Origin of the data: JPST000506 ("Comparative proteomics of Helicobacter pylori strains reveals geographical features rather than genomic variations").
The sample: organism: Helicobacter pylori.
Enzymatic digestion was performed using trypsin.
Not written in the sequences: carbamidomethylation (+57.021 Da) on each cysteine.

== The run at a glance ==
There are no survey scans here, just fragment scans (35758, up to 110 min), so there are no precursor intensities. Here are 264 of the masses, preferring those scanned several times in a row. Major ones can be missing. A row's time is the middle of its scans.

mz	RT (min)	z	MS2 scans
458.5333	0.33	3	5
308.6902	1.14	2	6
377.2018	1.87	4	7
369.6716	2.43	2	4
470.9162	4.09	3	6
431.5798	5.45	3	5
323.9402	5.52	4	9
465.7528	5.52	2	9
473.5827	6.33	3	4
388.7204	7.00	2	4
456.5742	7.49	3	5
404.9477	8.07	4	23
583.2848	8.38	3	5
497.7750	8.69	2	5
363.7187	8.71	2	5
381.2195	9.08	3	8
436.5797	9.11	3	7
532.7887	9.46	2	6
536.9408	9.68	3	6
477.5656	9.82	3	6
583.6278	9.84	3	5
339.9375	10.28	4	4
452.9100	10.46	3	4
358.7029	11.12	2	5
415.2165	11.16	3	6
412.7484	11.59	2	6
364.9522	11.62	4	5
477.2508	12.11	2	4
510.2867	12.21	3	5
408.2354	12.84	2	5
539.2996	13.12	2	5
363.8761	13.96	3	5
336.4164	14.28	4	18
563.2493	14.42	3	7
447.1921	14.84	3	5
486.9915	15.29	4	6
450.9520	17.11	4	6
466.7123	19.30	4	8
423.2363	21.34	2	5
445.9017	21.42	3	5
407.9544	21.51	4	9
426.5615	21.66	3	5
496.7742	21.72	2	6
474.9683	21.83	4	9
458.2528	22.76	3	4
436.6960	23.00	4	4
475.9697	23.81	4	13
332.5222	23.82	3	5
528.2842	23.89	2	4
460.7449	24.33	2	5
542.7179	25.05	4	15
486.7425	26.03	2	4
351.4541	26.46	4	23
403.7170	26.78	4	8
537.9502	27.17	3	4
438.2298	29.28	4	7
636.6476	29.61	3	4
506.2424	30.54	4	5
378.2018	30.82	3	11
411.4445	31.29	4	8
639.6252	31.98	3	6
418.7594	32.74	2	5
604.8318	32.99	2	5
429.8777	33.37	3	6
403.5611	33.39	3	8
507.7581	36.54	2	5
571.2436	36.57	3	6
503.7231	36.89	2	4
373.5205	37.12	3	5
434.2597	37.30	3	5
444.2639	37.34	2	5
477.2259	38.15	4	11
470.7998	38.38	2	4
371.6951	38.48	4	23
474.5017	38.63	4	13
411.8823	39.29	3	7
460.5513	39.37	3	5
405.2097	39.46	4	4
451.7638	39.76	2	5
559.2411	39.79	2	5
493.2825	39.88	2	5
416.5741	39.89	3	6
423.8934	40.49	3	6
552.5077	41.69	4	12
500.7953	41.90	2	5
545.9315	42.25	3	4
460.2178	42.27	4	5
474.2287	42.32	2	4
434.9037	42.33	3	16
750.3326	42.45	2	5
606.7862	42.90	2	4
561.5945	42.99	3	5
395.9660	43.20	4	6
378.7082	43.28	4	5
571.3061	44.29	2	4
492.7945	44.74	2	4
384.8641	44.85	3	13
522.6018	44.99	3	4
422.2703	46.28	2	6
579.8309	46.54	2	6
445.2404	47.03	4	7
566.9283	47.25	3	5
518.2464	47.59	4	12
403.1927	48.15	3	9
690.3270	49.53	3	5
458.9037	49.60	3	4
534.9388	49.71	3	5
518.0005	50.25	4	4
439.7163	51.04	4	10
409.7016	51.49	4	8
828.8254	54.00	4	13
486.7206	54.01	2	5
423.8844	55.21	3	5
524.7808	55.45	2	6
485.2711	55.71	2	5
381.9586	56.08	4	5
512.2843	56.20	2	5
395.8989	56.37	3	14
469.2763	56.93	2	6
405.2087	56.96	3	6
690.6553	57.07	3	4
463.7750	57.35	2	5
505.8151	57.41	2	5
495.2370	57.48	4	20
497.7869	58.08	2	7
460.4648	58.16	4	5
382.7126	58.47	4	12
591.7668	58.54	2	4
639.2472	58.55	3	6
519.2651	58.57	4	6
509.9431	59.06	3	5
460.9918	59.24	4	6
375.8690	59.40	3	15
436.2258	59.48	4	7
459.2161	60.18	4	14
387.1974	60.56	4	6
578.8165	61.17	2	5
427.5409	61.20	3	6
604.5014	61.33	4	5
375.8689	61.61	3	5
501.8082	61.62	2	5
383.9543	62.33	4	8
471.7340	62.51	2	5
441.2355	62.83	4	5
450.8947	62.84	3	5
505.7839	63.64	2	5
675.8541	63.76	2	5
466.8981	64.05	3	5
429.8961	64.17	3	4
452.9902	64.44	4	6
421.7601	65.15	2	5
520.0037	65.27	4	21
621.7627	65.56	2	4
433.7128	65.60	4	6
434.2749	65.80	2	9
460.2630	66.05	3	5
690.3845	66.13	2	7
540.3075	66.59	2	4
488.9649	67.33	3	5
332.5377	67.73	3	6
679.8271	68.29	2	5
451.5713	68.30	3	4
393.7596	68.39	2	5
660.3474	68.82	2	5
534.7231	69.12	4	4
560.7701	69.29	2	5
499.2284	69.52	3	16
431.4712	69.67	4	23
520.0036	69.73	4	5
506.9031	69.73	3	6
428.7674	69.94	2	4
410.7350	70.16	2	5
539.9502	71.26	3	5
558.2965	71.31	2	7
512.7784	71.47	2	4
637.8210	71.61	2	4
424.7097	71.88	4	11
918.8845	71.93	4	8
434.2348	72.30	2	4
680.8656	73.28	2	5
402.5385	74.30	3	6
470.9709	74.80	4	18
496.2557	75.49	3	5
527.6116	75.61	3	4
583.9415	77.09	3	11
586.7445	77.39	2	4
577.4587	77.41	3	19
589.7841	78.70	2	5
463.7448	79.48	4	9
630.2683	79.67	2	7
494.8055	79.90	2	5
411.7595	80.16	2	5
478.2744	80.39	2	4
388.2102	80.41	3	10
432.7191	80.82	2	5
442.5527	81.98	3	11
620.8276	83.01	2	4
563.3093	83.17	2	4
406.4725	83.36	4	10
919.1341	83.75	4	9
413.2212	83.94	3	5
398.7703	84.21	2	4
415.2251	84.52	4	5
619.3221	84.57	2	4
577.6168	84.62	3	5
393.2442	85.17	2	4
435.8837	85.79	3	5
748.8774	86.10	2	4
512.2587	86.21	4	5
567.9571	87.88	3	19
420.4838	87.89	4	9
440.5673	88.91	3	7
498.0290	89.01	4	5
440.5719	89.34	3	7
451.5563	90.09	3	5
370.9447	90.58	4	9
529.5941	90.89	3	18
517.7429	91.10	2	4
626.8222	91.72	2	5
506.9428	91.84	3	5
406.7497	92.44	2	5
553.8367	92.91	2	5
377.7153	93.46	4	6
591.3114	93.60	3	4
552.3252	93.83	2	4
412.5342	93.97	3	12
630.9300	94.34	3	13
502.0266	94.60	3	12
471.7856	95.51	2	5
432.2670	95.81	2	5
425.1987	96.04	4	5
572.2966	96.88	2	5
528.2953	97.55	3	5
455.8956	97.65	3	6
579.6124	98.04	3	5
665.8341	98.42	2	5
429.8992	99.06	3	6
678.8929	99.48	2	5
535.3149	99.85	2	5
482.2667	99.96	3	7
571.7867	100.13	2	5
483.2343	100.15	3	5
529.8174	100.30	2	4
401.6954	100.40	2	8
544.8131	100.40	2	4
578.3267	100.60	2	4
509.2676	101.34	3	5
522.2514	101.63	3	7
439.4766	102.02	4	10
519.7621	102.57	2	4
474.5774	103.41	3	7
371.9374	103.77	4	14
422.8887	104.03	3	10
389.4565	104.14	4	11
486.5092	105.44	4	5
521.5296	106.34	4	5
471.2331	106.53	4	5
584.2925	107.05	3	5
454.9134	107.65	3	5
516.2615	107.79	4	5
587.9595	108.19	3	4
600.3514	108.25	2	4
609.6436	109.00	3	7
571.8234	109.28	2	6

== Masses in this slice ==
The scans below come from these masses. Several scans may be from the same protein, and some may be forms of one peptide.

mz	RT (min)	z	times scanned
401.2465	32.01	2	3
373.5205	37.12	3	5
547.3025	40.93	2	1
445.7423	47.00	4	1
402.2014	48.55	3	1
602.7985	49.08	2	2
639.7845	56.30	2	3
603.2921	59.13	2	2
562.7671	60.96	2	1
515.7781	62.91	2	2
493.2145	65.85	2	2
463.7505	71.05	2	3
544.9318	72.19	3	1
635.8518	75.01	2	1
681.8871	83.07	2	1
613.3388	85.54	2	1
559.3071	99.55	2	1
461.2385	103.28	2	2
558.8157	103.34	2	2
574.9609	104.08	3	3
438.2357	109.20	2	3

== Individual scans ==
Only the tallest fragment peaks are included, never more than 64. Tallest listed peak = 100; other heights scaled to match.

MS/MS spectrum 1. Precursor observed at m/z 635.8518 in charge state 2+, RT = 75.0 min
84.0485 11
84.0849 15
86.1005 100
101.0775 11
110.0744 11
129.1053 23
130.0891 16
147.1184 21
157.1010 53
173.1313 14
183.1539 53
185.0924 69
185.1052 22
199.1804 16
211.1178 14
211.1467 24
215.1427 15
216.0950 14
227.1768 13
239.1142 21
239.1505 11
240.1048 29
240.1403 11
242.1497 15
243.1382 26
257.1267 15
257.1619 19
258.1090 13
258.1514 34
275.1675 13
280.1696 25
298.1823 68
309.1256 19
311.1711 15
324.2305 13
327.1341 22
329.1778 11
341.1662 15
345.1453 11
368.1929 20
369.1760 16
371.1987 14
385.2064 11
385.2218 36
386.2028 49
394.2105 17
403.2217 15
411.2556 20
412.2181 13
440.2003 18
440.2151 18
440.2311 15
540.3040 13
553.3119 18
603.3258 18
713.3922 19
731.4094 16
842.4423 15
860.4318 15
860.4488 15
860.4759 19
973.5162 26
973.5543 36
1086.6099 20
Peptide matches:
  SPILEQSIQQK (secure)
From: Uncharacterized protein (F7218_07385, A0A7K1P208)
Peak assignments:
b2	185.0924
y3-NH3	386.2028
y3-H2O	385.2218
y8	973.5162
b3-H2O	280.1696
y9	1086.6099
b4	411.2556
y2-H2O	257.1619
y6-H2O	713.3922
y6	731.4094
y7-H2O	842.4423
y7	860.4488
internal PIL	324.2305
y2	275.1675
b5	540.3040

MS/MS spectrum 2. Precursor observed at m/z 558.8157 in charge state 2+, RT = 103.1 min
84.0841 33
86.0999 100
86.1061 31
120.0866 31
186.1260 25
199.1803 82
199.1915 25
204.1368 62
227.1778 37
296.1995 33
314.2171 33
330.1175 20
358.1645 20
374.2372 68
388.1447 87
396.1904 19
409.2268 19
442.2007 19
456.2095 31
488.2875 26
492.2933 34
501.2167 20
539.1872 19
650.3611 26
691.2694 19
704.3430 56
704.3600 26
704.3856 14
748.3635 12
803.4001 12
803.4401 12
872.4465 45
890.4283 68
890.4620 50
Peptide matches:
  LLSVSENGLGK (secure)
From: DNA gyrase subunit A (gyrA, A0A6S6PDX9)
Peak assignments:
immonium L/I	86.0999
a2	199.1803
y4	374.2372
y2	204.1368
y9	890.4620
y9-H2O	872.4465
b2	227.1778
b3-H2O	296.1995
y5	488.2875
y7	704.3600
y2-H2O	186.1260
y8	803.4401

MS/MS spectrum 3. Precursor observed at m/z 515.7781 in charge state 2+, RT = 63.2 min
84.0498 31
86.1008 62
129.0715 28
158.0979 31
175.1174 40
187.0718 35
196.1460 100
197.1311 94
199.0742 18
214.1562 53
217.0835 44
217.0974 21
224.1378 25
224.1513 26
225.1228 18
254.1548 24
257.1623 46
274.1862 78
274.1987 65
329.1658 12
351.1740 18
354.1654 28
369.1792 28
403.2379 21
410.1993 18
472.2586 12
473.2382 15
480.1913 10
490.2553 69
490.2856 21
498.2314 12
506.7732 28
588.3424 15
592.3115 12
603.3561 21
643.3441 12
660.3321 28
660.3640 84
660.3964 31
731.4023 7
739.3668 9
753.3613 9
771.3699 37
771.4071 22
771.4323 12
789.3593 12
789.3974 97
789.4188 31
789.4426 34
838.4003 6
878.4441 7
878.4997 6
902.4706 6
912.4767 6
Peptide matches:
  QIEGISEVR (secure)
From: DNA gyrase subunit A (gyrA, A0A6S6PDX9)
Peak assignments:
y6	660.3640
y2	274.1862
y4	490.2553
a2	214.1562
y2-NH3	257.1623
y1	175.1174
y7	789.4188
b3-NH3	354.1654
prec-H2O++	506.7732
b2-H2O	224.1378
y7-H2O	771.4071
y3	403.2379
y5	603.3561
b2-NH3	225.1228
b4-H2O	410.1993
y4-NH3	473.2382
y4-H2O	472.2586
y6-NH3	643.3441
b7-H2O	739.3668

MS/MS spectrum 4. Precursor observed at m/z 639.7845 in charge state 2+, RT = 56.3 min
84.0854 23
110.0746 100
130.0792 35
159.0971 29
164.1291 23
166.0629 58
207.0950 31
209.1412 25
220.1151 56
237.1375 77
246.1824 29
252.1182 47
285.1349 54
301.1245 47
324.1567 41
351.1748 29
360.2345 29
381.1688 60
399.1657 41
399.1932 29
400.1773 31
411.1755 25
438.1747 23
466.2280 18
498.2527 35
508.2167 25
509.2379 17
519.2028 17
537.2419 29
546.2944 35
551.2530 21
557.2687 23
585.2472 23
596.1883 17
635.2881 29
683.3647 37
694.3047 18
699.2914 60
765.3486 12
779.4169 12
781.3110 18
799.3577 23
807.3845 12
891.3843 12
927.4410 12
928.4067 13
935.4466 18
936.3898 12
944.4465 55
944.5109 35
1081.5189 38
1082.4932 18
Peptide matches: not identified

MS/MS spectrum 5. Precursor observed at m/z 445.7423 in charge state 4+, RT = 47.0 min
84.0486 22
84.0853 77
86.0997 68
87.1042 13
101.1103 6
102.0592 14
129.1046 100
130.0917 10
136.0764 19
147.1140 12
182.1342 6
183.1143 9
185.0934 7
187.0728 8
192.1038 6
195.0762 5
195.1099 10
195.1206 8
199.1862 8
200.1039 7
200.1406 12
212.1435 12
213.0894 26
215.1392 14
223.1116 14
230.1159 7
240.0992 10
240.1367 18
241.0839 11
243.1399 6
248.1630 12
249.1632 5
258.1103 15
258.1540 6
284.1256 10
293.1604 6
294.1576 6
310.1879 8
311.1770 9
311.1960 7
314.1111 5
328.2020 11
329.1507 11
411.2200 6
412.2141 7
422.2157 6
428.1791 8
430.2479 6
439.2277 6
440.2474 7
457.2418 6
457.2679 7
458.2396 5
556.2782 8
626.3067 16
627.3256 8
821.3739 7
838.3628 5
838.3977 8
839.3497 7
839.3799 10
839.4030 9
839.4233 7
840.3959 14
Peptide matches: not identified

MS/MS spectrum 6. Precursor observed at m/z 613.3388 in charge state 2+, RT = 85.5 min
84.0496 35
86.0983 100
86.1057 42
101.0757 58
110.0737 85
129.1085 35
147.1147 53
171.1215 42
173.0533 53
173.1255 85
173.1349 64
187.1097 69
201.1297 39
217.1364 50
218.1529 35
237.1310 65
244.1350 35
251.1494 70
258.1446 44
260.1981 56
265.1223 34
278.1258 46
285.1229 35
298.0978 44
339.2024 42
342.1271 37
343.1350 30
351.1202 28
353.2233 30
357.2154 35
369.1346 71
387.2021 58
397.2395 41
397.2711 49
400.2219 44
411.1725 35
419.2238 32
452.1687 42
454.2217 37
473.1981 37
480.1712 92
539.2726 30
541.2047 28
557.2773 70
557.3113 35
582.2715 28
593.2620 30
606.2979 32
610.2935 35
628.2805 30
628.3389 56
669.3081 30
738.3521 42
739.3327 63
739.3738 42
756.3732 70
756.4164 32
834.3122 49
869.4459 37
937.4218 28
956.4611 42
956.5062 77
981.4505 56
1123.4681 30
Peptide matches:
  LGVSIQACHLK (probable)
From: a variant or close relative of Uncharacterized protein (F7218_07385, A0A7K1P208)
Peak assignments:
immonium L/I	86.0983
immonium H	110.0737
y8	956.5062
y4	557.2773
y6	756.3732
y2	260.1981
y5	628.3389
y1	147.1147
b4-H2O	339.2024
y6-NH3	739.3738
b4	357.2154

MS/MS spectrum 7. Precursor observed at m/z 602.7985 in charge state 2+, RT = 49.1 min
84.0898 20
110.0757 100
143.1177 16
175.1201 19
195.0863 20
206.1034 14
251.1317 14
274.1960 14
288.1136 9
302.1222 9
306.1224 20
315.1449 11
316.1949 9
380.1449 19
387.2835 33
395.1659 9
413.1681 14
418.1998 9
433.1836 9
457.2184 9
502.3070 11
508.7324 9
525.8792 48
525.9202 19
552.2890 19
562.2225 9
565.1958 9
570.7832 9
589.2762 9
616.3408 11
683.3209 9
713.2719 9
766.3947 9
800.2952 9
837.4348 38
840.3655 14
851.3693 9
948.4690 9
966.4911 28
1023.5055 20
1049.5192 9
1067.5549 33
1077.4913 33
Peptide matches:
  HTEATYDLVR (secure)
From: UDP-N-acetylglucosamine 1-carboxyvinyltransferase (murA, P56189)
Peak assignments:
y7	837.4348
y9	1067.5549
y8	966.4911
y1	175.1201
internal TYD	380.1449
y4	502.3070
y6	766.3947
y8-H2O	948.4690
y9-H2O	1049.5192

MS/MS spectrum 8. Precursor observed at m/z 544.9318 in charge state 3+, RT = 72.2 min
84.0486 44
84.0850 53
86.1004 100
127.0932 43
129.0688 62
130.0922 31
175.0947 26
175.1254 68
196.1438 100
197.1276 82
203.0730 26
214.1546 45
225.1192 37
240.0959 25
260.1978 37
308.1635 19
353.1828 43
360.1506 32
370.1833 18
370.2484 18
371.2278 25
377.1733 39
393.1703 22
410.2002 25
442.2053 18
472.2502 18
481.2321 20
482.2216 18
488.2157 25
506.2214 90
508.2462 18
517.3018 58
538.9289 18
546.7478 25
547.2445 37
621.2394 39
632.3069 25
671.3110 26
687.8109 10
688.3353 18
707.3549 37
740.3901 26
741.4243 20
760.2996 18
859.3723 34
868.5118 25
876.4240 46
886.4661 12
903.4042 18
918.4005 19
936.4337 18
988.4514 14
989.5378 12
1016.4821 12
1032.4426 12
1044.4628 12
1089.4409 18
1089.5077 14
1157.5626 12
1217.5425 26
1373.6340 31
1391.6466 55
Peptide matches:
  QIEGISEVRDESDR (probable)
From: DNA gyrase subunit A (gyrA, A0A6S6PDX9)
Peak assignments:
y4	506.2214
y12	1391.6466
y7	876.4240
a2	214.1546
b3-H2O	353.1828
y3	377.1733
y5	621.2394
b2-NH3	225.1192
y3-NH3	360.1506
y12-H2O	1373.6340
b4-H2O	410.2002
y4-H2O	488.2157
y9++	546.7478
internal SEVR	472.2502
prec-H2O+++	538.9289
y8-NH3	988.4514
y12-NH3++	687.8109

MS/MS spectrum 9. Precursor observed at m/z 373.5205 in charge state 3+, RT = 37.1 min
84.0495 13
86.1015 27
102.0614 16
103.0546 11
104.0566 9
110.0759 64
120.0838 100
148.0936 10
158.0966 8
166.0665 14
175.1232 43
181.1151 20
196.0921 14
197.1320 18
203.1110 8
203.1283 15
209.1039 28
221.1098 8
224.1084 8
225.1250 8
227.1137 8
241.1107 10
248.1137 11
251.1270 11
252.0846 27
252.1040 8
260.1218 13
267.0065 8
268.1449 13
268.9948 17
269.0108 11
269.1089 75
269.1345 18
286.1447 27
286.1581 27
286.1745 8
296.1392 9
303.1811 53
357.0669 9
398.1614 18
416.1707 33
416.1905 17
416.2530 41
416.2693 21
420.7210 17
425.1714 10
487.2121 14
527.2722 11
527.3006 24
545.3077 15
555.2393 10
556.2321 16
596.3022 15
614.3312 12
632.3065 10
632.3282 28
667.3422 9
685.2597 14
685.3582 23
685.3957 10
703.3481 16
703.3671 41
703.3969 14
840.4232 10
Peptide matches:
  FMHASELQR (secure)
From: UDP-N-acetylglucosamine 1-carboxyvinyltransferase (murA, P56189)
Peak assignments:
y2	303.1811
y6	703.3671
b3	416.1707
y5	632.3282
y4-H2O	527.3006
y6-H2O	685.3582
y3	416.2693
b3-H2O	398.1614
y7++	420.7210
b5-H2O	556.2321
y4	545.3077
b4	487.2121
y5-H2O	614.3312
y7	840.4232

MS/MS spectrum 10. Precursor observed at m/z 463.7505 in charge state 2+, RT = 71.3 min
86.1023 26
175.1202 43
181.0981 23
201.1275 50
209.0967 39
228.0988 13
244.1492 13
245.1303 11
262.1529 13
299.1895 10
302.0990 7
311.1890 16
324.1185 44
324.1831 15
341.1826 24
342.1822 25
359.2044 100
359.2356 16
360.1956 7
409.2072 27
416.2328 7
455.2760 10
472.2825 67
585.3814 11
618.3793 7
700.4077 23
Peptide matches:
  EPDILPSR (secure)
From: DNA gyrase subunit A (gyrA, A0A6S6PDX9)
Peak assignments:
y3	359.2044
y4	472.2825
b3-H2O	324.1185
y1	175.1202
b2-H2O	209.0967
y3-NH3	342.1822
y6	700.4077
y2	262.1529
y2-NH3	245.1303
y5	585.3814

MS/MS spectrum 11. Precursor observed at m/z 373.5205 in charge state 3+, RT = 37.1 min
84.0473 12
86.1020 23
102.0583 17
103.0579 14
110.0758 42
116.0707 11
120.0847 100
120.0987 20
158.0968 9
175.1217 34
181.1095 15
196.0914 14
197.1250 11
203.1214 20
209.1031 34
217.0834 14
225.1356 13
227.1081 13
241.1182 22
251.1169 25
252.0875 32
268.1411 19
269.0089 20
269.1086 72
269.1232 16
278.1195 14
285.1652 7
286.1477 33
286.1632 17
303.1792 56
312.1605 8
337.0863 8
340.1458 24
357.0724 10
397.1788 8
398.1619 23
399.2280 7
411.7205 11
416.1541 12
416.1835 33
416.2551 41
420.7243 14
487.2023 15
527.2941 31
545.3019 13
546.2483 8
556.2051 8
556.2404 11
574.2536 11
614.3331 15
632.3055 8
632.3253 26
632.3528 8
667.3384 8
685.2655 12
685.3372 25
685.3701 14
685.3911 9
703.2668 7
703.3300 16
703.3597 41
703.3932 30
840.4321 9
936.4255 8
Same precursor as scan 9 and at about the same time. Recurring here: that scan's y2, y4, y5, y6, y7 and y7++.
Peptide matches:
  FMHASELQR (secure)
From: UDP-N-acetylglucosamine 1-carboxyvinyltransferase (murA, P56189)
Peak assignments:
y2	303.1792
y6	703.3597
y3	416.2551
y1	175.1217
y2-NH3	286.1477
y4-H2O	527.2941
y5	632.3253
a2	251.1169
internal MHA	340.1458
b3-H2O	398.1619
y5-H2O	614.3331
y7++	420.7243
y6-H2O	685.3701
y4	545.3019
b6-H2O	685.2655
y7-H2O++	411.7205
b5-H2O	556.2404
b5	574.2536
y7	840.4321
a5	546.2483
y2-H2O	285.1652
y3-NH3	399.2280

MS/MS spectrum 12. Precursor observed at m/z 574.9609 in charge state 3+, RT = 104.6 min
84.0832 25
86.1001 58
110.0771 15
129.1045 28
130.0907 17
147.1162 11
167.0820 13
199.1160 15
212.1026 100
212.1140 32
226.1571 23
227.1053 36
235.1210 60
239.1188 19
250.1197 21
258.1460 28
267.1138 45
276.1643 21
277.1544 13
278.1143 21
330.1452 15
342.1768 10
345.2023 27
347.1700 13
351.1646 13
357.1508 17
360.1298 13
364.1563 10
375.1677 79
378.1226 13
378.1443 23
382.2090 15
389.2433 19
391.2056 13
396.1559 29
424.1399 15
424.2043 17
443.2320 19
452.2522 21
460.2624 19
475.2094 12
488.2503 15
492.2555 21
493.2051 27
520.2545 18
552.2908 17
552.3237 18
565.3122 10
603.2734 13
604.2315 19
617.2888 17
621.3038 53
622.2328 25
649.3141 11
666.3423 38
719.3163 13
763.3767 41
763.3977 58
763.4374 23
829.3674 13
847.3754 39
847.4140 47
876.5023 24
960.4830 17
Peptide matches:
  KPHEEPEIPNYLEK (secure)
From: Methionine aminopeptidase (map, P56102)
Peak assignments:
internal PNY	375.1677
y6	763.3977
b5	621.3038
b7	847.4140
y5	666.3423
internal HEE	396.1559
y1-H2O	129.1045
y2-H2O	258.1460
b3-H2O	345.2023
internal PHEE	493.2051
y7	876.5023
b2	226.1571
internal HEE-H2O	378.1443
b4	492.2555
y3	389.2433
b8	960.4830
b7++	424.2043
internal IPNY	488.2503
y6++	382.2090
b6-NH3++	351.1646
y1	147.1162
y5-NH3	649.3141

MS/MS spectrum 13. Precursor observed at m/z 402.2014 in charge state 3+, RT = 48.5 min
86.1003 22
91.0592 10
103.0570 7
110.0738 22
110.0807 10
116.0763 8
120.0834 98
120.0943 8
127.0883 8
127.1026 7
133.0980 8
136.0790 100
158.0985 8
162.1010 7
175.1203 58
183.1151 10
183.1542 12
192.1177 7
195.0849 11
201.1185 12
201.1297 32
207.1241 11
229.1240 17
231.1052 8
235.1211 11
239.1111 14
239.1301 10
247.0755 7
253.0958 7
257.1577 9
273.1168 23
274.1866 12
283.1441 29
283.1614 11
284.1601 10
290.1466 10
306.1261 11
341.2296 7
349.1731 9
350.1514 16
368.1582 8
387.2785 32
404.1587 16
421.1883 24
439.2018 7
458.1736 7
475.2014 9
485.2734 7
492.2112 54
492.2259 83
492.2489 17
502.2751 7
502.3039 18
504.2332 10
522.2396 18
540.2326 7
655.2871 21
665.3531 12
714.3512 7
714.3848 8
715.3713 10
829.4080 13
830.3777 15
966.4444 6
Peptide matches:
  HTEATYDLVR (secure)
From: UDP-N-acetylglucosamine 1-carboxyvinyltransferase (murA, P56189)
Peak assignments:
y1	175.1203
y3	387.2785
b4-H2O	421.1883
immonium H	110.0738
b5-H2O	522.2396
y4	502.3039
b3-H2O	350.1514
b2	239.1111
y2	274.1866
y5	665.3531
y2-NH3	257.1577
b3	368.1582
b4	439.2018
b5	540.2326
y4-NH3	485.2734

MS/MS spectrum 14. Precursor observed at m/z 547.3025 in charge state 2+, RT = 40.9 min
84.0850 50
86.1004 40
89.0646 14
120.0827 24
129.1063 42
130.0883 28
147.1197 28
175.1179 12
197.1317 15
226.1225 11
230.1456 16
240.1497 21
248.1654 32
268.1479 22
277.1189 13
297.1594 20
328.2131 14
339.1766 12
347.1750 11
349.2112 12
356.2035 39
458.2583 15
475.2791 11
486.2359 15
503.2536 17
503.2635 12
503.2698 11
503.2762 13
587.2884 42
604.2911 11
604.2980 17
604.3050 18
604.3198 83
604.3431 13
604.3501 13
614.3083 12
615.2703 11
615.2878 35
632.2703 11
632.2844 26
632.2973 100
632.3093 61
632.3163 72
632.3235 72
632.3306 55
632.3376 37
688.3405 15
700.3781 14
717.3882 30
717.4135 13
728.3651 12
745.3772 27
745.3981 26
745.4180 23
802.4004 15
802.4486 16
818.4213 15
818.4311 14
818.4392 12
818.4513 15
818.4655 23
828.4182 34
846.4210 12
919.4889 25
Peptide matches:
  RQAFEITTK (secure)
From: UDP-N-acetylglucosamine 1-carboxyvinyltransferase (murA, P56189)
Peak assignments:
a5	604.3198
b5	632.3163
b3	356.2035
b5-NH3	615.2878
y2	248.1654
y1-NH3	130.0883
b6	745.3981
y8-H2O	919.4889
immonium F	120.0827
y2-H2O	230.1456
a3	328.2131
b3-NH3	339.1766
y3	349.2112
b6-NH3	728.3651
b5-H2O	614.3083
a4	475.2791
b4	503.2698

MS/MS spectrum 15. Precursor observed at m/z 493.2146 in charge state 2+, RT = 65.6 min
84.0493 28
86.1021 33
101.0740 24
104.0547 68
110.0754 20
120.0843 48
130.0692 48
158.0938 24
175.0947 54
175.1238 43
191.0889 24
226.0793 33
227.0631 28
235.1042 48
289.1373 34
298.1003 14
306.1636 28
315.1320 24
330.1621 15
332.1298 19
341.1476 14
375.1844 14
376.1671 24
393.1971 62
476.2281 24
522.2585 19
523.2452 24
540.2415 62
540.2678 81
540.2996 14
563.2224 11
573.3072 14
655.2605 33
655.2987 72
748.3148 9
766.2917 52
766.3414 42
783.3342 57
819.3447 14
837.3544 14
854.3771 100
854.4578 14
Peptide matches:
  MAQDFSMR (secure)
From: DNA gyrase subunit A (gyrA, A0A6S6PDX9)
Peak assignments:
y4	540.2678
y5	655.2987
immonium M	104.0547
y3	393.1971
a2	175.0947
immonium F	120.0843
y1	175.1238
y6-NH3	766.3414
y2-NH3	289.1373
y2	306.1636
y1-NH3	158.0938
internal AQD	315.1320
y3-NH3	376.1671
y4-NH3	523.2452
y4-H2O	522.2585
y3-H2O	375.1844
y7-NH3	837.3544

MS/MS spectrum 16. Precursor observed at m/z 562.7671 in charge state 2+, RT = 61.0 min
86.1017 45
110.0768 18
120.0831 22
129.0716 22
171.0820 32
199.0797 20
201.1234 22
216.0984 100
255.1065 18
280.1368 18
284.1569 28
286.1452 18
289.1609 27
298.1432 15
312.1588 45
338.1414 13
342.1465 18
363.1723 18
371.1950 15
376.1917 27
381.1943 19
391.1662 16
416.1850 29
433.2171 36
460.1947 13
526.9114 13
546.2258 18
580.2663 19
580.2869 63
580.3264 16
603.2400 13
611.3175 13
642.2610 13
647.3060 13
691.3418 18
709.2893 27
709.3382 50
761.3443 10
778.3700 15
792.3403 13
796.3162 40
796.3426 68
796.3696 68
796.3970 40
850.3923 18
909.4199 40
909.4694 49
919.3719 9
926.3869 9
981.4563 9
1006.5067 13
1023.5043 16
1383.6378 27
Peptide matches:
  TNLSEFGSNR (secure)
From: DNA gyrase subunit A (gyrA, A0A6S6PDX9)
Peak assignments:
b2	216.0984
y7	796.3696
y5	580.2869
y6	709.3382
b3-NH3	312.1588
y4	433.2171
y4-NH3	416.1850
y2	289.1609
y3	376.1917
immonium F	120.0831
y9	1023.5043

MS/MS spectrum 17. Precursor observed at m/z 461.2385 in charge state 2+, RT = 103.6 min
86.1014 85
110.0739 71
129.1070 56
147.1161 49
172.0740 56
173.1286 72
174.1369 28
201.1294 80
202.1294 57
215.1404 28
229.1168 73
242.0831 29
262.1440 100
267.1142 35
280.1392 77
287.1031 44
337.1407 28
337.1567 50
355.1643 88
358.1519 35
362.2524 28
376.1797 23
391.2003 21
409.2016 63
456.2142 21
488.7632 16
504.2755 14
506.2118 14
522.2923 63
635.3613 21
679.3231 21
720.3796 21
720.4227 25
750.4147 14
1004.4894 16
Peptide matches:
  GNDILFDK (secure)
From: UDP-N-acetylglucosamine 1-carboxyvinyltransferase (murA, P56189)
Peak assignments:
y2	262.1440
b2	172.0740
y1	147.1161
b3	287.1031
y3-H2O	391.2003
y6	750.4147

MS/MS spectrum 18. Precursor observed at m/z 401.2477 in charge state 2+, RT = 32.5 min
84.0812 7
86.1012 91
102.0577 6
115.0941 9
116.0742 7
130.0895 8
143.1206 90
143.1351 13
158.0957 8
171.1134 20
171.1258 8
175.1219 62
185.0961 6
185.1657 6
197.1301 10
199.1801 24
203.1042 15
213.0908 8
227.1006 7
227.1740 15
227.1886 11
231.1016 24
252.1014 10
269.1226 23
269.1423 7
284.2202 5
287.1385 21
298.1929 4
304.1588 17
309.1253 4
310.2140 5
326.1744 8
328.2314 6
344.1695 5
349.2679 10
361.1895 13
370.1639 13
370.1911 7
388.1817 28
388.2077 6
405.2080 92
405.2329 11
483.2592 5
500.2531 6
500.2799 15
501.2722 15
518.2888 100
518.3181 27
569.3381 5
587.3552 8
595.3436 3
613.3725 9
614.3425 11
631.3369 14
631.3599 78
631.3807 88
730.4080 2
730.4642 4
Peptide matches:
  AVILTER (secure)
From: Methionine aminopeptidase (map, P56102)
Peak assignments:
y4	518.2888
y3	405.2080
a2	143.1206
y5	631.3807
y1	175.1219
y3-NH3	388.1817
internal IL-CO	199.1801
y2-NH3	287.1385
b2	171.1134
y2	304.1588
y4-H2O	500.2799
internal IL	227.1740
y4-NH3	501.2722
y5-NH3	614.3425
y5-H2O	613.3725

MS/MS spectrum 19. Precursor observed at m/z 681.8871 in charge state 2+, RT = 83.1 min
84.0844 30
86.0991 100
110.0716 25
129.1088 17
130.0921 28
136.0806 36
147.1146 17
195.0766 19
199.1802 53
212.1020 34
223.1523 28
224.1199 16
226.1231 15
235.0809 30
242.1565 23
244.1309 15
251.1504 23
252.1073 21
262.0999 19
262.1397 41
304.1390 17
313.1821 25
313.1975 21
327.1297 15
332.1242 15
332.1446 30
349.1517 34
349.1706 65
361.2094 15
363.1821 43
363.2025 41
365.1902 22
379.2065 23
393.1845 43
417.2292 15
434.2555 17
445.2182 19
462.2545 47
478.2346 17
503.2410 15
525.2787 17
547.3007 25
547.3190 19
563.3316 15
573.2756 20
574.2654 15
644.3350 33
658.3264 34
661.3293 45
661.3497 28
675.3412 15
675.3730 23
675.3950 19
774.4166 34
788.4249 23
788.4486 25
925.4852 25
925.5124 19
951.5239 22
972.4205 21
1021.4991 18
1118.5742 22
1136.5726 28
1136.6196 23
Peptide matches:
  IIPNHLQAITDK (uncertain)
  IIPNHIQAITDK (uncertain)
Leucine and isoleucine cannot be told apart here.
From: UDP-N-acetylglucosamine 1-carboxyvinyltransferase (murA, P56189)
Peak assignments (first sequence):
immonium L/I	86.0991
a2	199.1802
y3	363.1821
y2	262.1397
immonium H	110.0716
y5	547.3007
y7	788.4486
internal HLQ	379.2065
y6	675.3730
y10	1136.6196
y10-H2O	1118.5742
y8	925.5124
y1	147.1146
y2-H2O	244.1309

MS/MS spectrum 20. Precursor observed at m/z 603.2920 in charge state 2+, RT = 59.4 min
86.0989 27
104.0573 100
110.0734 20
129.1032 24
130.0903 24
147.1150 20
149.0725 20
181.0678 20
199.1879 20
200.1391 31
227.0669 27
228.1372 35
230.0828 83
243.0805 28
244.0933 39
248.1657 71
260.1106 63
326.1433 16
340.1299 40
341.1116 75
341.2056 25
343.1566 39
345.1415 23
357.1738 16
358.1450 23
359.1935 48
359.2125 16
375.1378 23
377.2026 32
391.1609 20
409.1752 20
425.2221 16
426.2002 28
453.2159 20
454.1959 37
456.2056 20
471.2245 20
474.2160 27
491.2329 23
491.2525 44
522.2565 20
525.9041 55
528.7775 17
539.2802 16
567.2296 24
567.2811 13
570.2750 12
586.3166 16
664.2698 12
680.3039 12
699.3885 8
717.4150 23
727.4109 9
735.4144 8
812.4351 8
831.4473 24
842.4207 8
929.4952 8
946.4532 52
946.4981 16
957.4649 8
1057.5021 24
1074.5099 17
Peptide matches:
  MQDNLINETK (secure)
From: DNA gyrase subunit A (gyrA, A0A6S6PDX9)
Peak assignments:
y2	248.1657
b2	260.1106
y3-H2O	359.1935
y4	491.2525
y3	377.2026
b2-NH3	243.0805
immonium L/I	86.0989
y4-NH3	474.2160
y9-NH3	1057.5021
y1-H2O	129.1032
y7	831.4473
y1-NH3	130.0903
b3	375.1378
y6	717.4150
y1	147.1150
internal QDNL	471.2245
y9-H2O++	528.7775
y6++	359.2125
y5-H2O	586.3166
y8	946.4981

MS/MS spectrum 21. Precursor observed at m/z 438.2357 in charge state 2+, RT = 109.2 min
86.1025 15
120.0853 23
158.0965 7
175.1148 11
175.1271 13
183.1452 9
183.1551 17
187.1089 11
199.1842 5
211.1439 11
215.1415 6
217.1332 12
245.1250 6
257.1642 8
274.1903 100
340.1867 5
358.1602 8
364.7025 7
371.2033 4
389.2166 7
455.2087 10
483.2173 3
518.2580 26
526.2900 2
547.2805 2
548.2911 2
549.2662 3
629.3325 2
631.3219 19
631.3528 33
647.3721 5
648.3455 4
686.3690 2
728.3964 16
Peptide matches:
  FPLEDVR (secure)
From: DNA gyrase subunit A (gyrA, A0A6S6PDX9)
Peak assignments:
y2	274.1903
y5	631.3528
y4	518.2580
y6	728.3964
a2	217.1332
internal PL	211.1439
y2-NH3	257.1642
internal LED	358.1602
y3	389.2166
y6++	364.7025
b2	245.1250
internal PLE	340.1867
y3-H2O	371.2033

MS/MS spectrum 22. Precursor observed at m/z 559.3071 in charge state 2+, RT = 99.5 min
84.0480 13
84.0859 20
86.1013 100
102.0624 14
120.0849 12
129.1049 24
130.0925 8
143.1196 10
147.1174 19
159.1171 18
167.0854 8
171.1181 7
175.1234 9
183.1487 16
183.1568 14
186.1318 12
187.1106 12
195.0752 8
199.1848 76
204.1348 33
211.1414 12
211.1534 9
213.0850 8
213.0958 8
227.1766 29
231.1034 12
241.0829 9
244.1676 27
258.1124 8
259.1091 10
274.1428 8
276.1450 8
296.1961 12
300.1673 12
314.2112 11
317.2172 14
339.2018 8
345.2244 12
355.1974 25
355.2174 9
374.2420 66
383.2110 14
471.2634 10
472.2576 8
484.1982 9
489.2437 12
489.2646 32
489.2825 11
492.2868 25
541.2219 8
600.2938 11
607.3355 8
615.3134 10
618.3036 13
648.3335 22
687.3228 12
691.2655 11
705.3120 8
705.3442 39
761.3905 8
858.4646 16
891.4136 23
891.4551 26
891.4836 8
Compared with scan 2, the neutral mass is about 0.98 Da heavier. Recurring here: scan 2's b2, y2 and y4. Moved by the same mass: that scan's y5 to 489.2646, y7 to 705.3442, y9 to 891.4551.
Peptide matches:
  LLSVSEN(deam)GLGK (secure)
From: DNA gyrase subunit A (gyrA, A0A6S6PDX9)
Peak assignments:
y4	374.2420
y7	705.3442
y2	204.1348
y5	489.2646
b2	227.1766
y9	891.4551
y3	317.2172
y6	618.3036
b3-H2O	296.1961
y7-H2O	687.3228
y2-NH3	187.1106
y6-H2O	600.2938
b3	314.2112
internal SVS	274.1428

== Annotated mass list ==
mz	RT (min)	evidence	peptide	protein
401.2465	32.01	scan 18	AVILTER	map
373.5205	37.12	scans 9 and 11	FMHASELQR	murA
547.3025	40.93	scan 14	RQAFEITTK	murA
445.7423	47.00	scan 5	no label	-
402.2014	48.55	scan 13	HTEATYDLVR	murA
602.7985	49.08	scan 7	HTEATYDLVR	murA
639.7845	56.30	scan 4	no label	-
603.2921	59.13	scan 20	MQDNLINETK	gyrA
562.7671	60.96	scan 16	TNLSEFGSNR	gyrA
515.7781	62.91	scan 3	QIEGISEVR	gyrA
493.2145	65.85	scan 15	MAQDFSMR	gyrA
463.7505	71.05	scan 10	EPDILPSR	gyrA
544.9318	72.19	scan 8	QIEGISEVRDESDR	gyrA
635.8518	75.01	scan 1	SPILEQSIQQK	Uncharacterized protein (A0A7K1P208)
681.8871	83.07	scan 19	IIPNHLQAITDK (I or L uncertain)	murA
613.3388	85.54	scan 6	LGVSIQACHLK	a variant or close relative of Uncharacterized protein (A0A7K1P208)
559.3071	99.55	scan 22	LLSVSEN(deam)GLGK	gyrA
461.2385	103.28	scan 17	GNDILFDK	murA
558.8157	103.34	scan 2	LLSVSENGLGK	gyrA
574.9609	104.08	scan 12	KPHEEPEIPNYLEK	map
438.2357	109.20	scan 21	FPLEDVR	gyrA

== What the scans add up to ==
- Scans 1 and 6: 2 peptides of Uncharacterized protein (F7218_07385, A0A7K1P208) or of its close relatives.
- Scans 2, 3, 8, 10, 15, 16, 20, 21 and 22: 8 peptides of DNA gyrase subunit A (gyrA, A0A6S6PDX9). These scans cover residues 1-10, 96-103, 159-166, 287-300, 626-635, 675-681 and 714-724 of its 827 residues.
- Scans 7, 9, 11, 13, 14, 17 and 19: 5 peptides of UDP-N-acetylglucosamine 1-carboxyvinyltransferase (murA, P56189). These scans cover residues 81-90, 155-162, 258-269, 292-300 and 335-343 of its 422 residues.
- Scans 12 and 18: 2 peptides of Methionine aminopeptidase (map, P56102). These scans cover residues 174-187 and 247-253 of its 253 residues.